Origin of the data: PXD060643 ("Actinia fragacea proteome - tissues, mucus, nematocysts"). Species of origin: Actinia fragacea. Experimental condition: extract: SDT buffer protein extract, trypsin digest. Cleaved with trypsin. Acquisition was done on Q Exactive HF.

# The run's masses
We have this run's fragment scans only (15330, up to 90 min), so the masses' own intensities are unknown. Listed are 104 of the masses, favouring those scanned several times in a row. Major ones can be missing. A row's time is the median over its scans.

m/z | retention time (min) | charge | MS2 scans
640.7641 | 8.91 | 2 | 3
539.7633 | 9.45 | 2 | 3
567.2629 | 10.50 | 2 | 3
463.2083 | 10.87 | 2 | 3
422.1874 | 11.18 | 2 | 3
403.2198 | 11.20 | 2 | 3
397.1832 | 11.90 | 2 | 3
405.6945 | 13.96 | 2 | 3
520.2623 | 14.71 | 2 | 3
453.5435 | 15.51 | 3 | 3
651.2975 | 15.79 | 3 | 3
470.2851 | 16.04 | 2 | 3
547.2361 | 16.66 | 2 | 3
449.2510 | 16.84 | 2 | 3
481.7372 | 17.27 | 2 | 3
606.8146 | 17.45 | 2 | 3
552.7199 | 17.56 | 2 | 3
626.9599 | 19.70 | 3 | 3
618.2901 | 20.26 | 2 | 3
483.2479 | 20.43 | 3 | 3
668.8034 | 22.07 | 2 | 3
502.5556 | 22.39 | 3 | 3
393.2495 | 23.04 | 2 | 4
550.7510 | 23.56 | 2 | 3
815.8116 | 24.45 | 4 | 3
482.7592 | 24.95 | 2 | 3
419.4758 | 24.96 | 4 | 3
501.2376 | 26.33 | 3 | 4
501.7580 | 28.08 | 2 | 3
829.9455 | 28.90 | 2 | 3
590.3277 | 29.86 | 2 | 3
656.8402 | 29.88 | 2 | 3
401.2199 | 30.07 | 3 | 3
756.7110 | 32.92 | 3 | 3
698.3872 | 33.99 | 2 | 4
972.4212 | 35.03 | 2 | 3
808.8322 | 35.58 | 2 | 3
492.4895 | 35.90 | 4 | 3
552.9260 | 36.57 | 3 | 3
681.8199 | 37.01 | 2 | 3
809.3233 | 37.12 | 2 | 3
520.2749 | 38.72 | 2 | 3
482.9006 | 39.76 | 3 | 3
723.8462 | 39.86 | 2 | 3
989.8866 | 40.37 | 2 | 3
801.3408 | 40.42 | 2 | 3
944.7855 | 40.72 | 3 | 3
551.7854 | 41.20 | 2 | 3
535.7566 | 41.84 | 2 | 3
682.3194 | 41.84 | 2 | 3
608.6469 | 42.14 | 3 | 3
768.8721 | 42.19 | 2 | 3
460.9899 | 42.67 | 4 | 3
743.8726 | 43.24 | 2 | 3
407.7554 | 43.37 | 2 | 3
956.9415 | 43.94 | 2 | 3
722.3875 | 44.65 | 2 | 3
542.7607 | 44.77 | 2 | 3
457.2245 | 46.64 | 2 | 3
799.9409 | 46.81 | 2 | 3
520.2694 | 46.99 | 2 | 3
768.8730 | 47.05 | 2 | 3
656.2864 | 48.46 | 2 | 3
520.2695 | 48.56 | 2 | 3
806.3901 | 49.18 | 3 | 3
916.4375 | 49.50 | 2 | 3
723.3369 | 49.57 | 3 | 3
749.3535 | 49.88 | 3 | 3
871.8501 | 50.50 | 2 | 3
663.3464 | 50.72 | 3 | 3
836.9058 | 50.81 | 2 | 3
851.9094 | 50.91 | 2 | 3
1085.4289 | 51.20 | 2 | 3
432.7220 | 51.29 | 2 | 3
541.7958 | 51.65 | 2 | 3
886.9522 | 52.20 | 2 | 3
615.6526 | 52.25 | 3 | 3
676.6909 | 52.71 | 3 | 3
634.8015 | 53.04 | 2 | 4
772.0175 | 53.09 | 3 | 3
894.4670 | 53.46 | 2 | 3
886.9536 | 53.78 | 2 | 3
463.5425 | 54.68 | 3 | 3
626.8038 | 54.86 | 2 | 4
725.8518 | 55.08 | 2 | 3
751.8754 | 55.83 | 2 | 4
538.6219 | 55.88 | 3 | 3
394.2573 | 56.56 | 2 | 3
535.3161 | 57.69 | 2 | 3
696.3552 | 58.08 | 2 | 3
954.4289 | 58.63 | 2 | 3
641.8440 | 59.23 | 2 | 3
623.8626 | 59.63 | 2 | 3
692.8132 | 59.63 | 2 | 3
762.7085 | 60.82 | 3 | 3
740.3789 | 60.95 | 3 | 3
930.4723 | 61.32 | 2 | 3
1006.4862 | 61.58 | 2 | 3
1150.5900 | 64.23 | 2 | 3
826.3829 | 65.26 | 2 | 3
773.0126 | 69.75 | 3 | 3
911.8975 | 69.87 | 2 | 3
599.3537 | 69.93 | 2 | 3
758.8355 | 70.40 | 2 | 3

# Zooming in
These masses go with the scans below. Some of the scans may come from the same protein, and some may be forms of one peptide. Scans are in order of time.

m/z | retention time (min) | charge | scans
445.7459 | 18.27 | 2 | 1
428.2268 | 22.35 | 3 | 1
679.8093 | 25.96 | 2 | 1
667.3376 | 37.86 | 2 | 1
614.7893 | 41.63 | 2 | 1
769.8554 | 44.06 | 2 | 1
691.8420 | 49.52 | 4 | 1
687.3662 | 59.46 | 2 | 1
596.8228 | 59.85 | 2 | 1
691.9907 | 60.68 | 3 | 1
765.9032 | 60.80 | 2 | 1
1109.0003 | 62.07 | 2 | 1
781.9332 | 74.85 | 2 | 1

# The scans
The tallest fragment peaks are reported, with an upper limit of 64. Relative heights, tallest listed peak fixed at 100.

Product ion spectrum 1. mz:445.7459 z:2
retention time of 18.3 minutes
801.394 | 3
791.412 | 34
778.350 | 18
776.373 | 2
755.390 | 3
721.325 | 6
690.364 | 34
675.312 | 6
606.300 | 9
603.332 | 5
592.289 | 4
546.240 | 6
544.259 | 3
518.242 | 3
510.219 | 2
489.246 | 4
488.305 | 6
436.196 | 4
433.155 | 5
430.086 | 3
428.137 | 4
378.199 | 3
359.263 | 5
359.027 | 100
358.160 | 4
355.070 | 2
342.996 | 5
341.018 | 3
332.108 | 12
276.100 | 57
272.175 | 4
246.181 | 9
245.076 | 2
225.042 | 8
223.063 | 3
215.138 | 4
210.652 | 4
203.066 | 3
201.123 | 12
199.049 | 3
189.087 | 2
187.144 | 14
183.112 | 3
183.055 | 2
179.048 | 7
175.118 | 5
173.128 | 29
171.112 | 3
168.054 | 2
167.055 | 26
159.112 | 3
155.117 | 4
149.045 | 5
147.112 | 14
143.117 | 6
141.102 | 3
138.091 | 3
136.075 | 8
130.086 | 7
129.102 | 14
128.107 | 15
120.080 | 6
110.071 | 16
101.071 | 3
Match: VTSDELVK
Probability: 99%
Peak assignments:
801.394 | 3 = n/a
791.412 | 34 = y7
778.350 | 18 = n/a
776.373 | 2 = n/a
755.390 | 3 = n/a
721.325 | 6 = n/a
690.364 | 34 = y6
675.312 | 6 = n/a
606.300 | 9 = n/a
603.332 | 5 = y5
592.289 | 4 = n/a
546.240 | 6 = n/a
544.259 | 3 = n/a
518.242 | 3 = n/a
510.219 | 2 = n/a
489.246 | 4 = n/a
488.305 | 6 = y4
436.196 | 4 = n/a
433.155 | 5 = int TSDE
430.086 | 3 = n/a
428.137 | 4 = n/a
378.199 | 3 = n/a
359.263 | 5 = y3
359.027 | 100 = n/a
358.160 | 4 = int DEL
355.070 | 2 = n/a
342.996 | 5 = n/a
341.018 | 3 = n/a
332.108 | 12 = int SDE
276.100 | 57 = n/a
272.175 | 4 = n/a
246.181 | 9 = y2
245.076 | 2 = n/a
225.042 | 8 = n/a
223.063 | 3 = n/a
215.138 | 4 = n/a
210.652 | 4 = n/a
203.066 | 3 = n/a
201.123 | 12 = b2
199.049 | 3 = n/a
189.087 | 2 = n/a
187.144 | 14 = n/a
183.112 | 3 = b2-H2O
183.055 | 2 = n/a
179.048 | 7 = n/a
175.118 | 5 = n/a
173.128 | 29 = a2
171.112 | 3 = n/a
168.054 | 2 = n/a
167.055 | 26 = n/a
159.112 | 3 = n/a
155.117 | 4 = n/a
149.045 | 5 = n/a
147.112 | 14 = y1
143.117 | 6 = n/a
141.102 | 3 = n/a
138.091 | 3 = n/a
136.075 | 8 = n/a
130.086 | 7 = y1-NH3
129.102 | 14 = y1-H2O
128.107 | 15 = n/a
120.080 | 6 = n/a
110.071 | 16 = n/a
101.071 | 3 = n/a

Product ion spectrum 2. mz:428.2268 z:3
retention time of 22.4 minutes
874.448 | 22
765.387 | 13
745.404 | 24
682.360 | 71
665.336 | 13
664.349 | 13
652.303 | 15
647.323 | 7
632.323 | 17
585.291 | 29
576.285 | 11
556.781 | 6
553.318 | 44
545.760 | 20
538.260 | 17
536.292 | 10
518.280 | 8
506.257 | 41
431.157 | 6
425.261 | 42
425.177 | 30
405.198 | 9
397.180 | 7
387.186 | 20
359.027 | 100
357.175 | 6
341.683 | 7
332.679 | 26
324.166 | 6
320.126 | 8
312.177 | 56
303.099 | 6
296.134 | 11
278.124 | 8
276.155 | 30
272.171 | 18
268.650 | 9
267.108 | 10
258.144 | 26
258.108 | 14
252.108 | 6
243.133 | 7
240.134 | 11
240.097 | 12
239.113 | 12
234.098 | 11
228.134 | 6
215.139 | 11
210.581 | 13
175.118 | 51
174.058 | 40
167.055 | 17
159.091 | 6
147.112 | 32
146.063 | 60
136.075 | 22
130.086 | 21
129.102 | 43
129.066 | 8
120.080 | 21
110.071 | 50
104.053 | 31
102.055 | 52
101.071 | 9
Match: IGTHEINIEEK
Probability: 99%
Peak assignments:
874.448 | 22 = y7
765.387 | 13 = b7
745.404 | 24 = y6
682.360 | 71 = n/a
665.336 | 13 = n/a
664.349 | 13 = n/a
652.303 | 15 = n/a
647.323 | 7 = n/a
632.323 | 17 = y5
585.291 | 29 = y10^2
576.285 | 11 = y10-H2O^2
556.781 | 6 = y9^2
553.318 | 44 = n/a
545.760 | 20 = n/a
538.260 | 17 = b5
536.292 | 10 = n/a
518.280 | 8 = y4
506.257 | 41 = y8^2
431.157 | 6 = n/a
425.261 | 42 = n/a
425.177 | 30 = int GTHE
405.198 | 9 = y3
397.180 | 7 = n/a
387.186 | 20 = y3-H2O
359.027 | 100 = n/a
357.175 | 6 = int EIN
341.683 | 7 = n/a
332.679 | 26 = n/a
324.166 | 6 = n/a
320.126 | 8 = n/a
312.177 | 56 = n/a
303.099 | 6 = n/a
296.134 | 11 = int GTH
278.124 | 8 = int GTH-H2O
276.155 | 30 = y2
272.171 | 18 = n/a
268.650 | 9 = n/a
267.108 | 10 = n/a
258.144 | 26 = y2-H2O
258.108 | 14 = n/a
252.108 | 6 = n/a
243.133 | 7 = n/a
240.134 | 11 = n/a
240.097 | 12 = n/a
239.113 | 12 = n/a
234.098 | 11 = n/a
228.134 | 6 = n/a
215.139 | 11 = n/a
210.581 | 13 = n/a
175.118 | 51 = n/a
174.058 | 40 = n/a
167.055 | 17 = n/a
159.091 | 6 = n/a
147.112 | 32 = y1
146.063 | 60 = n/a
136.075 | 22 = n/a
130.086 | 21 = y1-NH3
129.102 | 43 = y1-H2O
129.066 | 8 = n/a
120.080 | 21 = n/a
110.071 | 50 = H immonium
104.053 | 31 = n/a
102.055 | 52 = E immonium
101.071 | 9 = n/a

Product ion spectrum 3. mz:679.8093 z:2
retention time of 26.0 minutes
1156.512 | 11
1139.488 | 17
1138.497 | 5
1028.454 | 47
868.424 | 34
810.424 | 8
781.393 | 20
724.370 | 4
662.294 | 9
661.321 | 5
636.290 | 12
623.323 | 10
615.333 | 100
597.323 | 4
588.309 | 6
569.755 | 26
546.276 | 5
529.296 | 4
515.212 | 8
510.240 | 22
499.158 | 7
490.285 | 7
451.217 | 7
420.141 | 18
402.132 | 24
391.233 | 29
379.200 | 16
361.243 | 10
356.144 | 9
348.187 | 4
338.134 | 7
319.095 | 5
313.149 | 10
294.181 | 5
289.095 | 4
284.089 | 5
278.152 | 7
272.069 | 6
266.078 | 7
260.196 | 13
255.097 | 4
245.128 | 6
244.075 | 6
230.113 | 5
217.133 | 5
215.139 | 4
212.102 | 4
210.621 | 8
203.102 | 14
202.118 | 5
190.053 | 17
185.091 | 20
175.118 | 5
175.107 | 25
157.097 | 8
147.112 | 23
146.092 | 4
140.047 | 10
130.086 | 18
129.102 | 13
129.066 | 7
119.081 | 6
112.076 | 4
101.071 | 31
Match: TTQC[Carbamidomethyl]SGTIMTMK
Probability: 99%
Peak assignments:
1156.512 | 11 = y10
1139.488 | 17 = y10-NH3
1138.497 | 5 = y10-H2O
1028.454 | 47 = y9
868.424 | 34 = y8
810.424 | 8 = n/a
781.393 | 20 = y7
724.370 | 4 = y6
662.294 | 9 = n/a
661.321 | 5 = n/a
636.290 | 12 = n/a
623.323 | 10 = y5
615.333 | 100 = n/a
597.323 | 4 = n/a
588.309 | 6 = n/a
569.755 | 26 = y10-H2O^2
546.276 | 5 = n/a
529.296 | 4 = n/a
515.212 | 8 = n/a
510.240 | 22 = y4
499.158 | 7 = n/a
490.285 | 7 = n/a
451.217 | 7 = n/a
420.141 | 18 = n/a
402.132 | 24 = n/a
391.233 | 29 = n/a
379.200 | 16 = y3
361.243 | 10 = n/a
356.144 | 9 = n/a
348.187 | 4 = n/a
338.134 | 7 = n/a
319.095 | 5 = n/a
313.149 | 10 = b3-H2O
294.181 | 5 = n/a
289.095 | 4 = int QC[Carbamidomethyl]
284.089 | 5 = n/a
278.152 | 7 = y2
272.069 | 6 = n/a
266.078 | 7 = n/a
260.196 | 13 = n/a
255.097 | 4 = n/a
245.128 | 6 = n/a
244.075 | 6 = n/a
230.113 | 5 = int TQ
217.133 | 5 = n/a
215.139 | 4 = int TI
212.102 | 4 = int TQ-H2O
210.621 | 8 = n/a
203.102 | 14 = b2
202.118 | 5 = int TQ-CO
190.053 | 17 = n/a
185.091 | 20 = b2-H2O
175.118 | 5 = n/a
175.107 | 25 = a2
157.097 | 8 = n/a
147.112 | 23 = y1
146.092 | 4 = n/a
140.047 | 10 = n/a
130.086 | 18 = y1-NH3
129.102 | 13 = y1-H2O
129.066 | 7 = n/a
119.081 | 6 = n/a
112.076 | 4 = n/a
101.071 | 31 = Q immonium

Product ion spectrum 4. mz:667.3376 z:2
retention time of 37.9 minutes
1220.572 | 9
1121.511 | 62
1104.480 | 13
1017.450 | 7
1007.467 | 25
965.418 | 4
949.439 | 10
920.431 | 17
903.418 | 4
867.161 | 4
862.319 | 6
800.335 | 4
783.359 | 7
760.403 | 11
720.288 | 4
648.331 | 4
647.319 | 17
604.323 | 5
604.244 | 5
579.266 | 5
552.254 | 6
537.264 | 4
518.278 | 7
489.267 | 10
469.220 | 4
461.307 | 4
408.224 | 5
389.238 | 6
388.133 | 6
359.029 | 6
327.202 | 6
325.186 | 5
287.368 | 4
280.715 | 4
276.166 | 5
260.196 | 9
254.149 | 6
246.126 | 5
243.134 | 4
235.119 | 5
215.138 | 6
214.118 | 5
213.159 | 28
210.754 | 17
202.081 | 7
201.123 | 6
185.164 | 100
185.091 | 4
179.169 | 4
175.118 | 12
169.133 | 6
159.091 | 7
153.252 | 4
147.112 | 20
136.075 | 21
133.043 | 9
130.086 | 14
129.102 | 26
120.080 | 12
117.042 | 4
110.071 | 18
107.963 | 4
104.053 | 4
Match: LVNSC[Carbamidomethyl]LEEEIK
Probability: 99%
Peak assignments:
1220.572 | 9 = y10
1121.511 | 62 = y9
1104.480 | 13 = y9-NH3
1017.450 | 7 = n/a
1007.467 | 25 = y8
965.418 | 4 = n/a
949.439 | 10 = n/a
920.431 | 17 = y7
903.418 | 4 = y7-NH3
867.161 | 4 = n/a
862.319 | 6 = n/a
800.335 | 4 = n/a
783.359 | 7 = n/a
760.403 | 11 = y6
720.288 | 4 = n/a
648.331 | 4 = n/a
647.319 | 17 = y5
604.323 | 5 = n/a
604.244 | 5 = n/a
579.266 | 5 = n/a
552.254 | 6 = y9-H2O^2
537.264 | 4 = n/a
518.278 | 7 = y4
489.267 | 10 = n/a
469.220 | 4 = n/a
461.307 | 4 = n/a
408.224 | 5 = n/a
389.238 | 6 = y3
388.133 | 6 = int EEE
359.029 | 6 = n/a
327.202 | 6 = b3
325.186 | 5 = n/a
287.368 | 4 = n/a
280.715 | 4 = n/a
276.166 | 5 = n/a
260.196 | 9 = y2
254.149 | 6 = n/a
246.126 | 5 = n/a
243.134 | 4 = int LE
235.119 | 5 = n/a
215.138 | 6 = int LE-CO
214.118 | 5 = int VN
213.159 | 28 = b2
210.754 | 17 = n/a
202.081 | 7 = int NS
201.123 | 6 = n/a
185.164 | 100 = a2
185.091 | 4 = n/a
179.169 | 4 = n/a
175.118 | 12 = n/a
169.133 | 6 = n/a
159.091 | 7 = n/a
153.252 | 4 = n/a
147.112 | 20 = y1
136.075 | 21 = n/a
133.043 | 9 = C(cam) immonium
130.086 | 14 = y1-NH3
129.102 | 26 = y1-H2O
120.080 | 12 = n/a
117.042 | 4 = n/a
110.071 | 18 = n/a
107.963 | 4 = n/a
104.053 | 4 = n/a

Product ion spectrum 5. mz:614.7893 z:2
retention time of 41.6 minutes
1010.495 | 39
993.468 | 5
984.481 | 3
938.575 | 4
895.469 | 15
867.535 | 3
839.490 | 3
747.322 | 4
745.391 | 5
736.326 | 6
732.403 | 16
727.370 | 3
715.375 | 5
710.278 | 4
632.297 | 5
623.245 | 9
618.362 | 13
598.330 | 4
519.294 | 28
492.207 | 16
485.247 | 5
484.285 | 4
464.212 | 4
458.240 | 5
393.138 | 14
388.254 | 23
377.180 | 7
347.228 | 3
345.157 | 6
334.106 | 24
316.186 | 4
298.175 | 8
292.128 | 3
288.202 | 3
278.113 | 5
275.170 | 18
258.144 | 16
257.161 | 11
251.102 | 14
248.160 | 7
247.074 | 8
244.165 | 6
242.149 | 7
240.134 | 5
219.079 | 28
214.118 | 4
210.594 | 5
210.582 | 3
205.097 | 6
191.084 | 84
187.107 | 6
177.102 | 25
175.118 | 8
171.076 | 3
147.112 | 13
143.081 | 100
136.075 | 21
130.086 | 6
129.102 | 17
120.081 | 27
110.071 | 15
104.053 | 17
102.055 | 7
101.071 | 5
Match: SMDYNVMLQK
Probability: 99%
Peak assignments:
1010.495 | 39 = y8
993.468 | 5 = y8-NH3
984.481 | 3 = n/a
938.575 | 4 = n/a
895.469 | 15 = y7
867.535 | 3 = n/a
839.490 | 3 = n/a
747.322 | 4 = n/a
745.391 | 5 = n/a
736.326 | 6 = n/a
732.403 | 16 = y6
727.370 | 3 = n/a
715.375 | 5 = y6-NH3
710.278 | 4 = b6
632.297 | 5 = n/a
623.245 | 9 = n/a
618.362 | 13 = y5
598.330 | 4 = n/a
519.294 | 28 = y4
492.207 | 16 = int DYNV
485.247 | 5 = n/a
484.285 | 4 = n/a
464.212 | 4 = n/a
458.240 | 5 = int NVML
393.138 | 14 = int DYN
388.254 | 23 = y3
377.180 | 7 = int YNV
347.228 | 3 = n/a
345.157 | 6 = int NVM
334.106 | 24 = b3
316.186 | 4 = n/a
298.175 | 8 = n/a
292.128 | 3 = n/a
288.202 | 3 = n/a
278.113 | 5 = int YN
275.170 | 18 = y2
258.144 | 16 = y2-NH3
257.161 | 11 = y2-H2O
251.102 | 14 = n/a
248.160 | 7 = n/a
247.074 | 8 = int MD
244.165 | 6 = n/a
242.149 | 7 = int LQ
240.134 | 5 = n/a
219.079 | 28 = b2
214.118 | 4 = int NV
210.594 | 5 = n/a
210.582 | 3 = n/a
205.097 | 6 = n/a
191.084 | 84 = a2
187.107 | 6 = n/a
177.102 | 25 = n/a
175.118 | 8 = n/a
171.076 | 3 = n/a
147.112 | 13 = y1
143.081 | 100 = n/a
136.075 | 21 = Y immonium
130.086 | 6 = y1-NH3
129.102 | 17 = y1-H2O
120.081 | 27 = n/a
110.071 | 15 = n/a
104.053 | 17 = M immonium
102.055 | 7 = n/a
101.071 | 5 = Q immonium

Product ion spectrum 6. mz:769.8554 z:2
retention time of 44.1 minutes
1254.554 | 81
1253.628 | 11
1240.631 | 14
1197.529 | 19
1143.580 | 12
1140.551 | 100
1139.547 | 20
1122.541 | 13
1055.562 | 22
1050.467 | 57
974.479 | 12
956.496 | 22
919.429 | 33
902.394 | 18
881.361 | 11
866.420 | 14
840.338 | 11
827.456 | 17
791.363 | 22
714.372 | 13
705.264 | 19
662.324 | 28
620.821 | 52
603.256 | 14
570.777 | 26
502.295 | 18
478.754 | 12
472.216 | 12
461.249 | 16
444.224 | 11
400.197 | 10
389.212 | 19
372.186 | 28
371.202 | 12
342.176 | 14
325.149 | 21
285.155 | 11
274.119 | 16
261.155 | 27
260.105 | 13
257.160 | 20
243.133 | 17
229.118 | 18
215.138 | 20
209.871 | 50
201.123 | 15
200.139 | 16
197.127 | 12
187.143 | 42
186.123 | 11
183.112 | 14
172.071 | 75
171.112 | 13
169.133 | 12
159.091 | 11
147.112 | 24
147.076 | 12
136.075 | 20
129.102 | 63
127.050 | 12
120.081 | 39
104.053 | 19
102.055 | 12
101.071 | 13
Match: GNIGFMQEC[Carbamidomethyl]LQNK
Probability: 99%
Peak assignments:
1254.554 | 81 = y10
1253.628 | 11 = n/a
1240.631 | 14 = n/a
1197.529 | 19 = y9
1143.580 | 12 = n/a
1140.551 | 100 = n/a
1139.547 | 20 = n/a
1122.541 | 13 = n/a
1055.562 | 22 = n/a
1050.467 | 57 = y8
974.479 | 12 = n/a
956.496 | 22 = n/a
919.429 | 33 = y7
902.394 | 18 = y7-NH3
881.361 | 11 = n/a
866.420 | 14 = n/a
840.338 | 11 = n/a
827.456 | 17 = n/a
791.363 | 22 = y6
714.372 | 13 = n/a
705.264 | 19 = n/a
662.324 | 28 = y5
620.821 | 52 = n/a
603.256 | 14 = b6-NH3
570.777 | 26 = n/a
502.295 | 18 = y4
478.754 | 12 = n/a
472.216 | 12 = b5-NH3
461.249 | 16 = n/a
444.224 | 11 = n/a
400.197 | 10 = n/a
389.212 | 19 = y3
372.186 | 28 = y3-NH3
371.202 | 12 = y3-H2O
342.176 | 14 = b4
325.149 | 21 = b4-NH3
285.155 | 11 = b3
274.119 | 16 = int C[Carbamidomethyl]L
261.155 | 27 = y2
260.105 | 13 = int MQ
257.160 | 20 = a3
243.133 | 17 = n/a
229.118 | 18 = n/a
215.138 | 20 = n/a
209.871 | 50 = n/a
201.123 | 15 = n/a
200.139 | 16 = n/a
197.127 | 12 = n/a
187.143 | 42 = n/a
186.123 | 11 = n/a
183.112 | 14 = n/a
172.071 | 75 = b2
171.112 | 13 = int IG
169.133 | 12 = n/a
159.091 | 11 = n/a
147.112 | 24 = y1
147.076 | 12 = n/a
136.075 | 20 = n/a
129.102 | 63 = y1-H2O
127.050 | 12 = n/a
120.081 | 39 = F immonium
104.053 | 19 = M immonium
102.055 | 12 = E immonium
101.071 | 13 = Q immonium

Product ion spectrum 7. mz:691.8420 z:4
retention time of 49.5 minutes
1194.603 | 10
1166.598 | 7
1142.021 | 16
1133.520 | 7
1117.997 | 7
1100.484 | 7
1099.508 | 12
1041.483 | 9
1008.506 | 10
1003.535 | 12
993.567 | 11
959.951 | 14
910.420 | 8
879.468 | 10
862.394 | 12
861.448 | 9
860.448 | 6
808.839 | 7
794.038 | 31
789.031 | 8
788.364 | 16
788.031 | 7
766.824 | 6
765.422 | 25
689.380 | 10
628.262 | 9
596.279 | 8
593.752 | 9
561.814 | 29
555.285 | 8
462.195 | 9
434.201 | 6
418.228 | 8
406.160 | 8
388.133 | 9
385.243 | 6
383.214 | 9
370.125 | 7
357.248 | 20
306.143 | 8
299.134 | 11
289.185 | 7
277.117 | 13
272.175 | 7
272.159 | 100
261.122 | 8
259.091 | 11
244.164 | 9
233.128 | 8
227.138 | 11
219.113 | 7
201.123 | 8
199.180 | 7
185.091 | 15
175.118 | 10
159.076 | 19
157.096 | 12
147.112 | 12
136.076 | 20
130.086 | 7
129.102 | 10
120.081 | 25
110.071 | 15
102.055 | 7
Match: TGLIPSNYVEEHTESVENPLHEAAK
Probability: 99%
Peak assignments:
1194.603 | 10 = y11
1166.598 | 7 = n/a
1142.021 | 16 = y20^2
1133.520 | 7 = y20-NH3^2
1117.997 | 7 = n/a
1100.484 | 7 = n/a
1099.508 | 12 = n/a
1041.483 | 9 = y18^2
1008.506 | 10 = y9
1003.535 | 12 = n/a
993.567 | 11 = n/a
959.951 | 14 = y17^2
910.420 | 8 = y16^2
879.468 | 10 = y8
862.394 | 12 = n/a
861.448 | 9 = y8-H2O
860.448 | 6 = n/a
808.839 | 7 = n/a
794.038 | 31 = y21^3
789.031 | 8 = n/a
788.364 | 16 = n/a
788.031 | 7 = n/a
766.824 | 6 = n/a
765.422 | 25 = y7
689.380 | 10 = n/a
628.262 | 9 = n/a
596.279 | 8 = n/a
593.752 | 9 = n/a
561.814 | 29 = n/a
555.285 | 8 = y5
462.195 | 9 = int PSNY
434.201 | 6 = n/a
418.228 | 8 = y4
406.160 | 8 = n/a
388.133 | 9 = n/a
385.243 | 6 = b4
383.214 | 9 = y7^2
370.125 | 7 = n/a
357.248 | 20 = a4
306.143 | 8 = n/a
299.134 | 11 = int PSN
289.185 | 7 = y3
277.117 | 13 = n/a
272.175 | 7 = n/a
272.159 | 100 = b3
261.122 | 8 = n/a
259.091 | 11 = int EE
244.164 | 9 = a3
233.128 | 8 = n/a
227.138 | 11 = n/a
219.113 | 7 = n/a
201.123 | 8 = y2-NH3
199.180 | 7 = n/a
185.091 | 15 = int PS
175.118 | 10 = n/a
159.076 | 19 = b2
157.096 | 12 = int PS-CO
147.112 | 12 = y1
136.076 | 20 = Y immonium
130.086 | 7 = y1-NH3
129.102 | 10 = y1-H2O
120.081 | 25 = n/a
110.071 | 15 = H immonium
102.055 | 7 = E immonium

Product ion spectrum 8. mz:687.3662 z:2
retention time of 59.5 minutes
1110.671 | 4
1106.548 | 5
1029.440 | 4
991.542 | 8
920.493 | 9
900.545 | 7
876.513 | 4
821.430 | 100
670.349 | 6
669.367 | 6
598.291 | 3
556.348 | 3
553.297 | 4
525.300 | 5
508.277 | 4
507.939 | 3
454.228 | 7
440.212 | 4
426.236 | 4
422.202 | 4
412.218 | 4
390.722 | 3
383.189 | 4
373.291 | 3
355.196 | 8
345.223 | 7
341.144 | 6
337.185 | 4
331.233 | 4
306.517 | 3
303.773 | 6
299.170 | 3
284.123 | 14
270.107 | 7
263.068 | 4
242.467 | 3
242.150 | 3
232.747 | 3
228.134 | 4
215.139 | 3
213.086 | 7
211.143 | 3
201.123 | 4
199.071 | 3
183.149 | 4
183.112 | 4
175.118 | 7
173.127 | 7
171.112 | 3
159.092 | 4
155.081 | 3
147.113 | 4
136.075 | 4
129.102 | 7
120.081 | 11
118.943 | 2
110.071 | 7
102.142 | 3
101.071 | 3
Match: LGPDAVPMTVFAR
Probability: 99%
Peak assignments:
1110.671 | 4 = n/a
1106.548 | 5 = y10
1029.440 | 4 = n/a
991.542 | 8 = y9
920.493 | 9 = y8
900.545 | 7 = n/a
876.513 | 4 = n/a
821.430 | 100 = y7
670.349 | 6 = n/a
669.367 | 6 = n/a
598.291 | 3 = n/a
556.348 | 3 = n/a
553.297 | 4 = b6
525.300 | 5 = a6
508.277 | 4 = n/a
507.939 | 3 = n/a
454.228 | 7 = b5
440.212 | 4 = n/a
426.236 | 4 = n/a
422.202 | 4 = n/a
412.218 | 4 = n/a
390.722 | 3 = n/a
383.189 | 4 = b4
373.291 | 3 = n/a
355.196 | 8 = a4
345.223 | 7 = n/a
341.144 | 6 = int GPDA
337.185 | 4 = n/a
331.233 | 4 = n/a
306.517 | 3 = n/a
303.773 | 6 = n/a
299.170 | 3 = n/a
284.123 | 14 = int PDA
270.107 | 7 = int GPD
263.068 | 4 = n/a
242.467 | 3 = n/a
242.150 | 3 = n/a
232.747 | 3 = n/a
228.134 | 4 = n/a
215.139 | 3 = n/a
213.086 | 7 = int PD
211.143 | 3 = n/a
201.123 | 4 = int TV
199.071 | 3 = n/a
183.149 | 4 = n/a
183.112 | 4 = int TV-H2O
175.118 | 7 = y1
173.127 | 7 = int TV-CO
171.112 | 3 = b2
159.092 | 4 = n/a
155.081 | 3 = int GP
147.113 | 4 = n/a
136.075 | 4 = n/a
129.102 | 7 = n/a
120.081 | 11 = F immonium
118.943 | 2 = n/a
110.071 | 7 = n/a
102.142 | 3 = n/a
101.071 | 3 = n/a

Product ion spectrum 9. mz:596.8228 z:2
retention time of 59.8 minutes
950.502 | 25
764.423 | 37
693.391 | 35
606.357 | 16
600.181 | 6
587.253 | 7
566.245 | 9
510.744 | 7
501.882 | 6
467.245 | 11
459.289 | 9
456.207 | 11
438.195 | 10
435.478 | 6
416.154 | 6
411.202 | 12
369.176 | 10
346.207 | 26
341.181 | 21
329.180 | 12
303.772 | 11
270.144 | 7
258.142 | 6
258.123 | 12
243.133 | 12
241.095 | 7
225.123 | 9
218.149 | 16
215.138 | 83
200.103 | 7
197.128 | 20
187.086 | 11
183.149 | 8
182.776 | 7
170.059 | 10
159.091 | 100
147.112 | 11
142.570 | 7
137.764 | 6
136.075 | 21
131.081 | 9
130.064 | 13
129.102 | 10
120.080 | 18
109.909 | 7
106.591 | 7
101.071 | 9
Match: EIWASFIQAK
Probability: 99%
Peak assignments:
950.502 | 25 = y8
764.423 | 37 = y7
693.391 | 35 = y6
606.357 | 16 = y5
600.181 | 6 = n/a
587.253 | 7 = n/a
566.245 | 9 = n/a
510.744 | 7 = n/a
501.882 | 6 = n/a
467.245 | 11 = y8-NH3^2
459.289 | 9 = y4
456.207 | 11 = n/a
438.195 | 10 = n/a
435.478 | 6 = n/a
416.154 | 6 = n/a
411.202 | 12 = b3-H2O
369.176 | 10 = n/a
346.207 | 26 = y3
341.181 | 21 = n/a
329.180 | 12 = y3-NH3
303.772 | 11 = n/a
270.144 | 7 = n/a
258.142 | 6 = n/a
258.123 | 12 = int WA
243.133 | 12 = b2
241.095 | 7 = n/a
225.123 | 9 = b2-H2O
218.149 | 16 = y2
215.138 | 83 = a2
200.103 | 7 = int QA
197.128 | 20 = n/a
187.086 | 11 = n/a
183.149 | 8 = n/a
182.776 | 7 = n/a
170.059 | 10 = n/a
159.091 | 100 = W immonium
147.112 | 11 = y1
142.570 | 7 = n/a
137.764 | 6 = n/a
136.075 | 21 = n/a
131.081 | 9 = n/a
130.064 | 13 = n/a
129.102 | 10 = y1-H2O
120.080 | 18 = F immonium
109.909 | 7 = n/a
106.591 | 7 = n/a
101.071 | 9 = Q immonium

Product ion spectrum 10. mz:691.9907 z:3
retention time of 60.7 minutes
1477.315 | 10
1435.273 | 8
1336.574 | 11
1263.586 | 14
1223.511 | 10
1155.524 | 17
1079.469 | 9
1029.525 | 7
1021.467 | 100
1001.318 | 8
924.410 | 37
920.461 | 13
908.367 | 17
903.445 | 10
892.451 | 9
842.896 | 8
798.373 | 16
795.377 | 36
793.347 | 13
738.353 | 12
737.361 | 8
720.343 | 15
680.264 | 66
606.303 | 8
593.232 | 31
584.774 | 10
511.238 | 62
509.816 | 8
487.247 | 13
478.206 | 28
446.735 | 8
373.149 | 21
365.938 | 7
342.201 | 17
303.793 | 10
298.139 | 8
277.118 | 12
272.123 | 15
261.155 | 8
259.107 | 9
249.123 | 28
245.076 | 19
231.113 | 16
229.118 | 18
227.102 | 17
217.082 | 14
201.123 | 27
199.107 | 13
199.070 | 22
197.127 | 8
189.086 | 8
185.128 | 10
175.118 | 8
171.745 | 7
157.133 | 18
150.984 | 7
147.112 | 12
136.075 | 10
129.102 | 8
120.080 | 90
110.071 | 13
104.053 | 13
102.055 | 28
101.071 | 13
Match: EFNPLHLSVEDLSDGC[Carbamidomethyl]GGK
Probability: 99%
Peak assignments:
1477.315 | 10 = n/a
1435.273 | 8 = n/a
1336.574 | 11 = n/a
1263.586 | 14 = b11-H2O
1223.511 | 10 = y12
1155.524 | 17 = n/a
1079.469 | 9 = n/a
1029.525 | 7 = n/a
1021.467 | 100 = n/a
1001.318 | 8 = n/a
924.410 | 37 = n/a
920.461 | 13 = b8-H2O
908.367 | 17 = y9
903.445 | 10 = n/a
892.451 | 9 = n/a
842.896 | 8 = n/a
798.373 | 16 = n/a
795.377 | 36 = n/a
793.347 | 13 = y8
738.353 | 12 = b6
737.361 | 8 = n/a
720.343 | 15 = b6-H2O
680.264 | 66 = y7
606.303 | 8 = n/a
593.232 | 31 = y6
584.774 | 10 = n/a
511.238 | 62 = n/a
509.816 | 8 = n/a
487.247 | 13 = n/a
478.206 | 28 = y5
446.735 | 8 = n/a
373.149 | 21 = b3-H2O
365.938 | 7 = n/a
342.201 | 17 = n/a
303.793 | 10 = n/a
298.139 | 8 = n/a
277.118 | 12 = b2
272.123 | 15 = n/a
261.155 | 8 = y3
259.107 | 9 = b2-H2O
249.123 | 28 = a2
245.076 | 19 = n/a
231.113 | 16 = n/a
229.118 | 18 = n/a
227.102 | 17 = n/a
217.082 | 14 = n/a
201.123 | 27 = n/a
199.107 | 13 = n/a
199.070 | 22 = n/a
197.127 | 8 = n/a
189.086 | 8 = n/a
185.128 | 10 = n/a
175.118 | 8 = n/a
171.745 | 7 = n/a
157.133 | 18 = n/a
150.984 | 7 = n/a
147.112 | 12 = y1
136.075 | 10 = n/a
129.102 | 8 = y1-H2O
120.080 | 90 = F immonium
110.071 | 13 = H immonium
104.053 | 13 = n/a
102.055 | 28 = a1
101.071 | 13 = n/a

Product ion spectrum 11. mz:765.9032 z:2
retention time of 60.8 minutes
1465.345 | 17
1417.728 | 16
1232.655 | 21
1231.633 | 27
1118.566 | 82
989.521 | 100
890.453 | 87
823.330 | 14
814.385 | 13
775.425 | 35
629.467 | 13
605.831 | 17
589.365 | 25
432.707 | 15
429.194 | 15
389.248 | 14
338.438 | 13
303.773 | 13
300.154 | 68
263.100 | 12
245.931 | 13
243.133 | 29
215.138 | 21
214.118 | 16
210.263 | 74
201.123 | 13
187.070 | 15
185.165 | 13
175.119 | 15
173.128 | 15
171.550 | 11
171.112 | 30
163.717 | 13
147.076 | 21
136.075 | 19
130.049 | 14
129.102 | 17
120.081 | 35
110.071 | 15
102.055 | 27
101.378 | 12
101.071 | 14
Match: LGELEVDADSLTLR
Probability: 99%
Peak assignments:
1465.345 | 17 = n/a
1417.728 | 16 = n/a
1232.655 | 21 = n/a
1231.633 | 27 = y11
1118.566 | 82 = y10
989.521 | 100 = y9
890.453 | 87 = y8
823.330 | 14 = n/a
814.385 | 13 = n/a
775.425 | 35 = y7
629.467 | 13 = n/a
605.831 | 17 = n/a
589.365 | 25 = y5
432.707 | 15 = n/a
429.194 | 15 = int GELE
389.248 | 14 = y3
338.438 | 13 = n/a
303.773 | 13 = n/a
300.154 | 68 = b3
263.100 | 12 = n/a
245.931 | 13 = n/a
243.133 | 29 = int EL
215.138 | 21 = int LT
214.118 | 16 = n/a
210.263 | 74 = n/a
201.123 | 13 = int SL
187.070 | 15 = int GE
185.165 | 13 = n/a
175.119 | 15 = y1
173.128 | 15 = int SL-CO
171.550 | 11 = n/a
171.112 | 30 = b2
163.717 | 13 = n/a
147.076 | 21 = n/a
136.075 | 19 = n/a
130.049 | 14 = n/a
129.102 | 17 = n/a
120.081 | 35 = n/a
110.071 | 15 = n/a
102.055 | 27 = E immonium
101.378 | 12 = n/a
101.071 | 14 = n/a

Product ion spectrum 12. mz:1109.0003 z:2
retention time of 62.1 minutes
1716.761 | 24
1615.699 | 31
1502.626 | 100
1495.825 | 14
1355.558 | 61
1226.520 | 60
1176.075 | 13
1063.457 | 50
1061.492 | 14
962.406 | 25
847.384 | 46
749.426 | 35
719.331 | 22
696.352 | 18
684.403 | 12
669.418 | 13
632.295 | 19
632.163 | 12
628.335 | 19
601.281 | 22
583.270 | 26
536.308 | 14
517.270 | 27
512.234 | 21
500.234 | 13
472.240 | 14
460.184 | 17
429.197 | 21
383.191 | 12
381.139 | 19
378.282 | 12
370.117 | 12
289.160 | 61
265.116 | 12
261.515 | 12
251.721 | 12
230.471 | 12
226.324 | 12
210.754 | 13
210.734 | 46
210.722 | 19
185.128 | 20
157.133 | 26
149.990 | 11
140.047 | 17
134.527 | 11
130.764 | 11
Match: AIEDATLFEYTDQSDLDNR via the M+1 peak
Probability: 99%
Peak assignments:
1716.761 | 24 = y14
1615.699 | 31 = y13
1502.626 | 100 = y12
1495.825 | 14 = n/a
1355.558 | 61 = y11
1226.520 | 60 = y10
1176.075 | 13 = n/a
1063.457 | 50 = y9
1061.492 | 14 = n/a
962.406 | 25 = y8
847.384 | 46 = y7
749.426 | 35 = n/a
719.331 | 22 = y6
696.352 | 18 = b7-H2O
684.403 | 12 = n/a
669.418 | 13 = n/a
632.295 | 19 = y5
632.163 | 12 = n/a
628.335 | 19 = n/a
601.281 | 22 = b6
583.270 | 26 = b6-H2O
536.308 | 14 = n/a
517.270 | 27 = y4
512.234 | 21 = n/a
500.234 | 13 = b5
472.240 | 14 = a5
460.184 | 17 = n/a
429.197 | 21 = b4
383.191 | 12 = n/a
381.139 | 19 = n/a
378.282 | 12 = n/a
370.117 | 12 = n/a
289.160 | 61 = y2
265.116 | 12 = int YT
261.515 | 12 = n/a
251.721 | 12 = n/a
230.471 | 12 = n/a
226.324 | 12 = n/a
210.754 | 13 = n/a
210.734 | 46 = n/a
210.722 | 19 = n/a
185.128 | 20 = b2
157.133 | 26 = a2
149.990 | 11 = n/a
140.047 | 17 = n/a
134.527 | 11 = n/a
130.764 | 11 = n/a

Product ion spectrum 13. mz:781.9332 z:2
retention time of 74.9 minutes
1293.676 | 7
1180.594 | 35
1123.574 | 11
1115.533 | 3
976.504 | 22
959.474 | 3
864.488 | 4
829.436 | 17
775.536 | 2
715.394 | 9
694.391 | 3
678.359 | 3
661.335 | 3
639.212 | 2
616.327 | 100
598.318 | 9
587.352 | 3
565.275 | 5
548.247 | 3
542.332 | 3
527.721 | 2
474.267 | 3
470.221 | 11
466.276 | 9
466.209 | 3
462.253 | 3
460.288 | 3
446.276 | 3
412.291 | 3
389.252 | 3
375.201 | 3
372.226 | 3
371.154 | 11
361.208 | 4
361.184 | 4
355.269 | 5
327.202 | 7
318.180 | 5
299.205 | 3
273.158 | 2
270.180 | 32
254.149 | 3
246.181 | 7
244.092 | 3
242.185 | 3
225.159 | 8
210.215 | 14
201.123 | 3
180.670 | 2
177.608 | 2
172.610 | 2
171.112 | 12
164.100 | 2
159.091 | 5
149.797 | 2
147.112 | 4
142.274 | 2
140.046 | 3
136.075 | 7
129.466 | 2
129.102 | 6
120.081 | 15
Match: LGVLGFFNVPGTDVK
Probability: 99%
Peak assignments:
1293.676 | 7 = y12
1180.594 | 35 = y11
1123.574 | 11 = y10
1115.533 | 3 = n/a
976.504 | 22 = y9
959.474 | 3 = y9-NH3
864.488 | 4 = n/a
829.436 | 17 = y8
775.536 | 2 = n/a
715.394 | 9 = y7
694.391 | 3 = n/a
678.359 | 3 = n/a
661.335 | 3 = n/a
639.212 | 2 = n/a
616.327 | 100 = y6
598.318 | 9 = y6-H2O
587.352 | 3 = b6
565.275 | 5 = n/a
548.247 | 3 = n/a
542.332 | 3 = n/a
527.721 | 2 = n/a
474.267 | 3 = n/a
470.221 | 11 = int PGTDV
466.276 | 9 = n/a
466.209 | 3 = int GFFN
462.253 | 3 = y4
460.288 | 3 = n/a
446.276 | 3 = n/a
412.291 | 3 = n/a
389.252 | 3 = n/a
375.201 | 3 = n/a
372.226 | 3 = n/a
371.154 | 11 = int PGTD
361.208 | 4 = y3
361.184 | 4 = int FNV
355.269 | 5 = n/a
327.202 | 7 = int GVLG
318.180 | 5 = int LGF
299.205 | 3 = n/a
273.158 | 2 = n/a
270.180 | 32 = b3
254.149 | 3 = int VPG
246.181 | 7 = y2
244.092 | 3 = n/a
242.185 | 3 = a3
225.159 | 8 = n/a
210.215 | 14 = n/a
201.123 | 3 = n/a
180.670 | 2 = n/a
177.608 | 2 = n/a
172.610 | 2 = n/a
171.112 | 12 = b2
164.100 | 2 = n/a
159.091 | 5 = n/a
149.797 | 2 = n/a
147.112 | 4 = y1
142.274 | 2 = n/a
140.046 | 3 = n/a
136.075 | 7 = n/a
129.466 | 2 = n/a
129.102 | 6 = y1-H2O
120.081 | 15 = F immonium

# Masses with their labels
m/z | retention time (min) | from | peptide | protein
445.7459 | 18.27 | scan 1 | VTSDELVK | Carboxylic ester hydrolase (A0A6P8I6I9)
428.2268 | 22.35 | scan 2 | IGTHEINIEEK | Ras GTPase-activating protein-binding protein 1-like (A0A6P8I1S4)
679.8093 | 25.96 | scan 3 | TTQC[Carbamidomethyl]SGTIMTMK | EGF and laminin G domain-containing protein-like (A0A6P8HRT5)
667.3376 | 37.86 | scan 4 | LVNSC[Carbamidomethyl]LEEEIK | Protein BOLA2-like (A0A6P8HG30)
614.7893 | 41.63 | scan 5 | SMDYNVMLQK | EGF and laminin G domain-containing protein-like (A0A6P8HRT5)
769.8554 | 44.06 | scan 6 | GNIGFMQEC[Carbamidomethyl]LQNK | Osteoclast-stimulating factor 1 (A0A6P8I444)
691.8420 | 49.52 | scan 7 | TGLIPSNYVEEHTESVENPLHEAAK | Osteoclast-stimulating factor 1 (A0A6P8I444)
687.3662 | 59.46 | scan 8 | LGPDAVPMTVFAR | Uroporphyrinogen decarboxylase (A0A6P8HPR4)
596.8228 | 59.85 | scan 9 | EIWASFIQAK | von Willebrand factor D and EGF domain-containing protein-like (A0A6P8IRQ8)
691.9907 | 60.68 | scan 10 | EFNPLHLSVEDLSDGC[Carbamidomethyl]GGK | Protein BOLA2-like (A0A6P8HG30)
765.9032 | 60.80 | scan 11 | LGELEVDADSLTLR | von Willebrand factor D and EGF domain-containing protein-like (A0A6P8IRQ8)
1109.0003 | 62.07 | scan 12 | AIEDATLFEYTDQSDLDNR via the M+1 peak | Carboxylic ester hydrolase (A0A6P8I6I9)
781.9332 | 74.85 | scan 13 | LGVLGFFNVPGTDVK | Carboxylic ester hydrolase (A0A6P8I6I9)

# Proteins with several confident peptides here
- Scans 1, 12 and 13: 3 peptides of Carboxylic ester hydrolase (LOC116299093, A0A6P8I6I9, Actinia tenebrosa). These scans cover residues 171-185, 258-265 and 383-401 of its 582 residues.
- Scans 3 and 5: 2 peptides of EGF and laminin G domain-containing protein-like (LOC116295432, A0A6P8HRT5, Actinia tenebrosa). These scans cover residues 478-487 and 889-900 of its 1158 residues.
- Scans 4 and 10: 2 peptides of Protein BOLA2-like (LOC116288837, A0A6P8HG30, Actinia tenebrosa). These scans cover residues 16-34 and 55-65 of its 86 residues.
- Scans 6 and 7: 2 peptides of Osteoclast-stimulating factor 1 (LOC116295876, A0A6P8I444, Actinia tenebrosa). These scans cover residues 63-87 and 89-101 of its 212 residues.
- Scans 9 and 11: 2 peptides of von Willebrand factor D and EGF domain-containing protein-like (LOC116304055, A0A6P8IRQ8, Actinia tenebrosa). These scans cover residues 1336-1345 and 1390-1403 of its 1479 residues.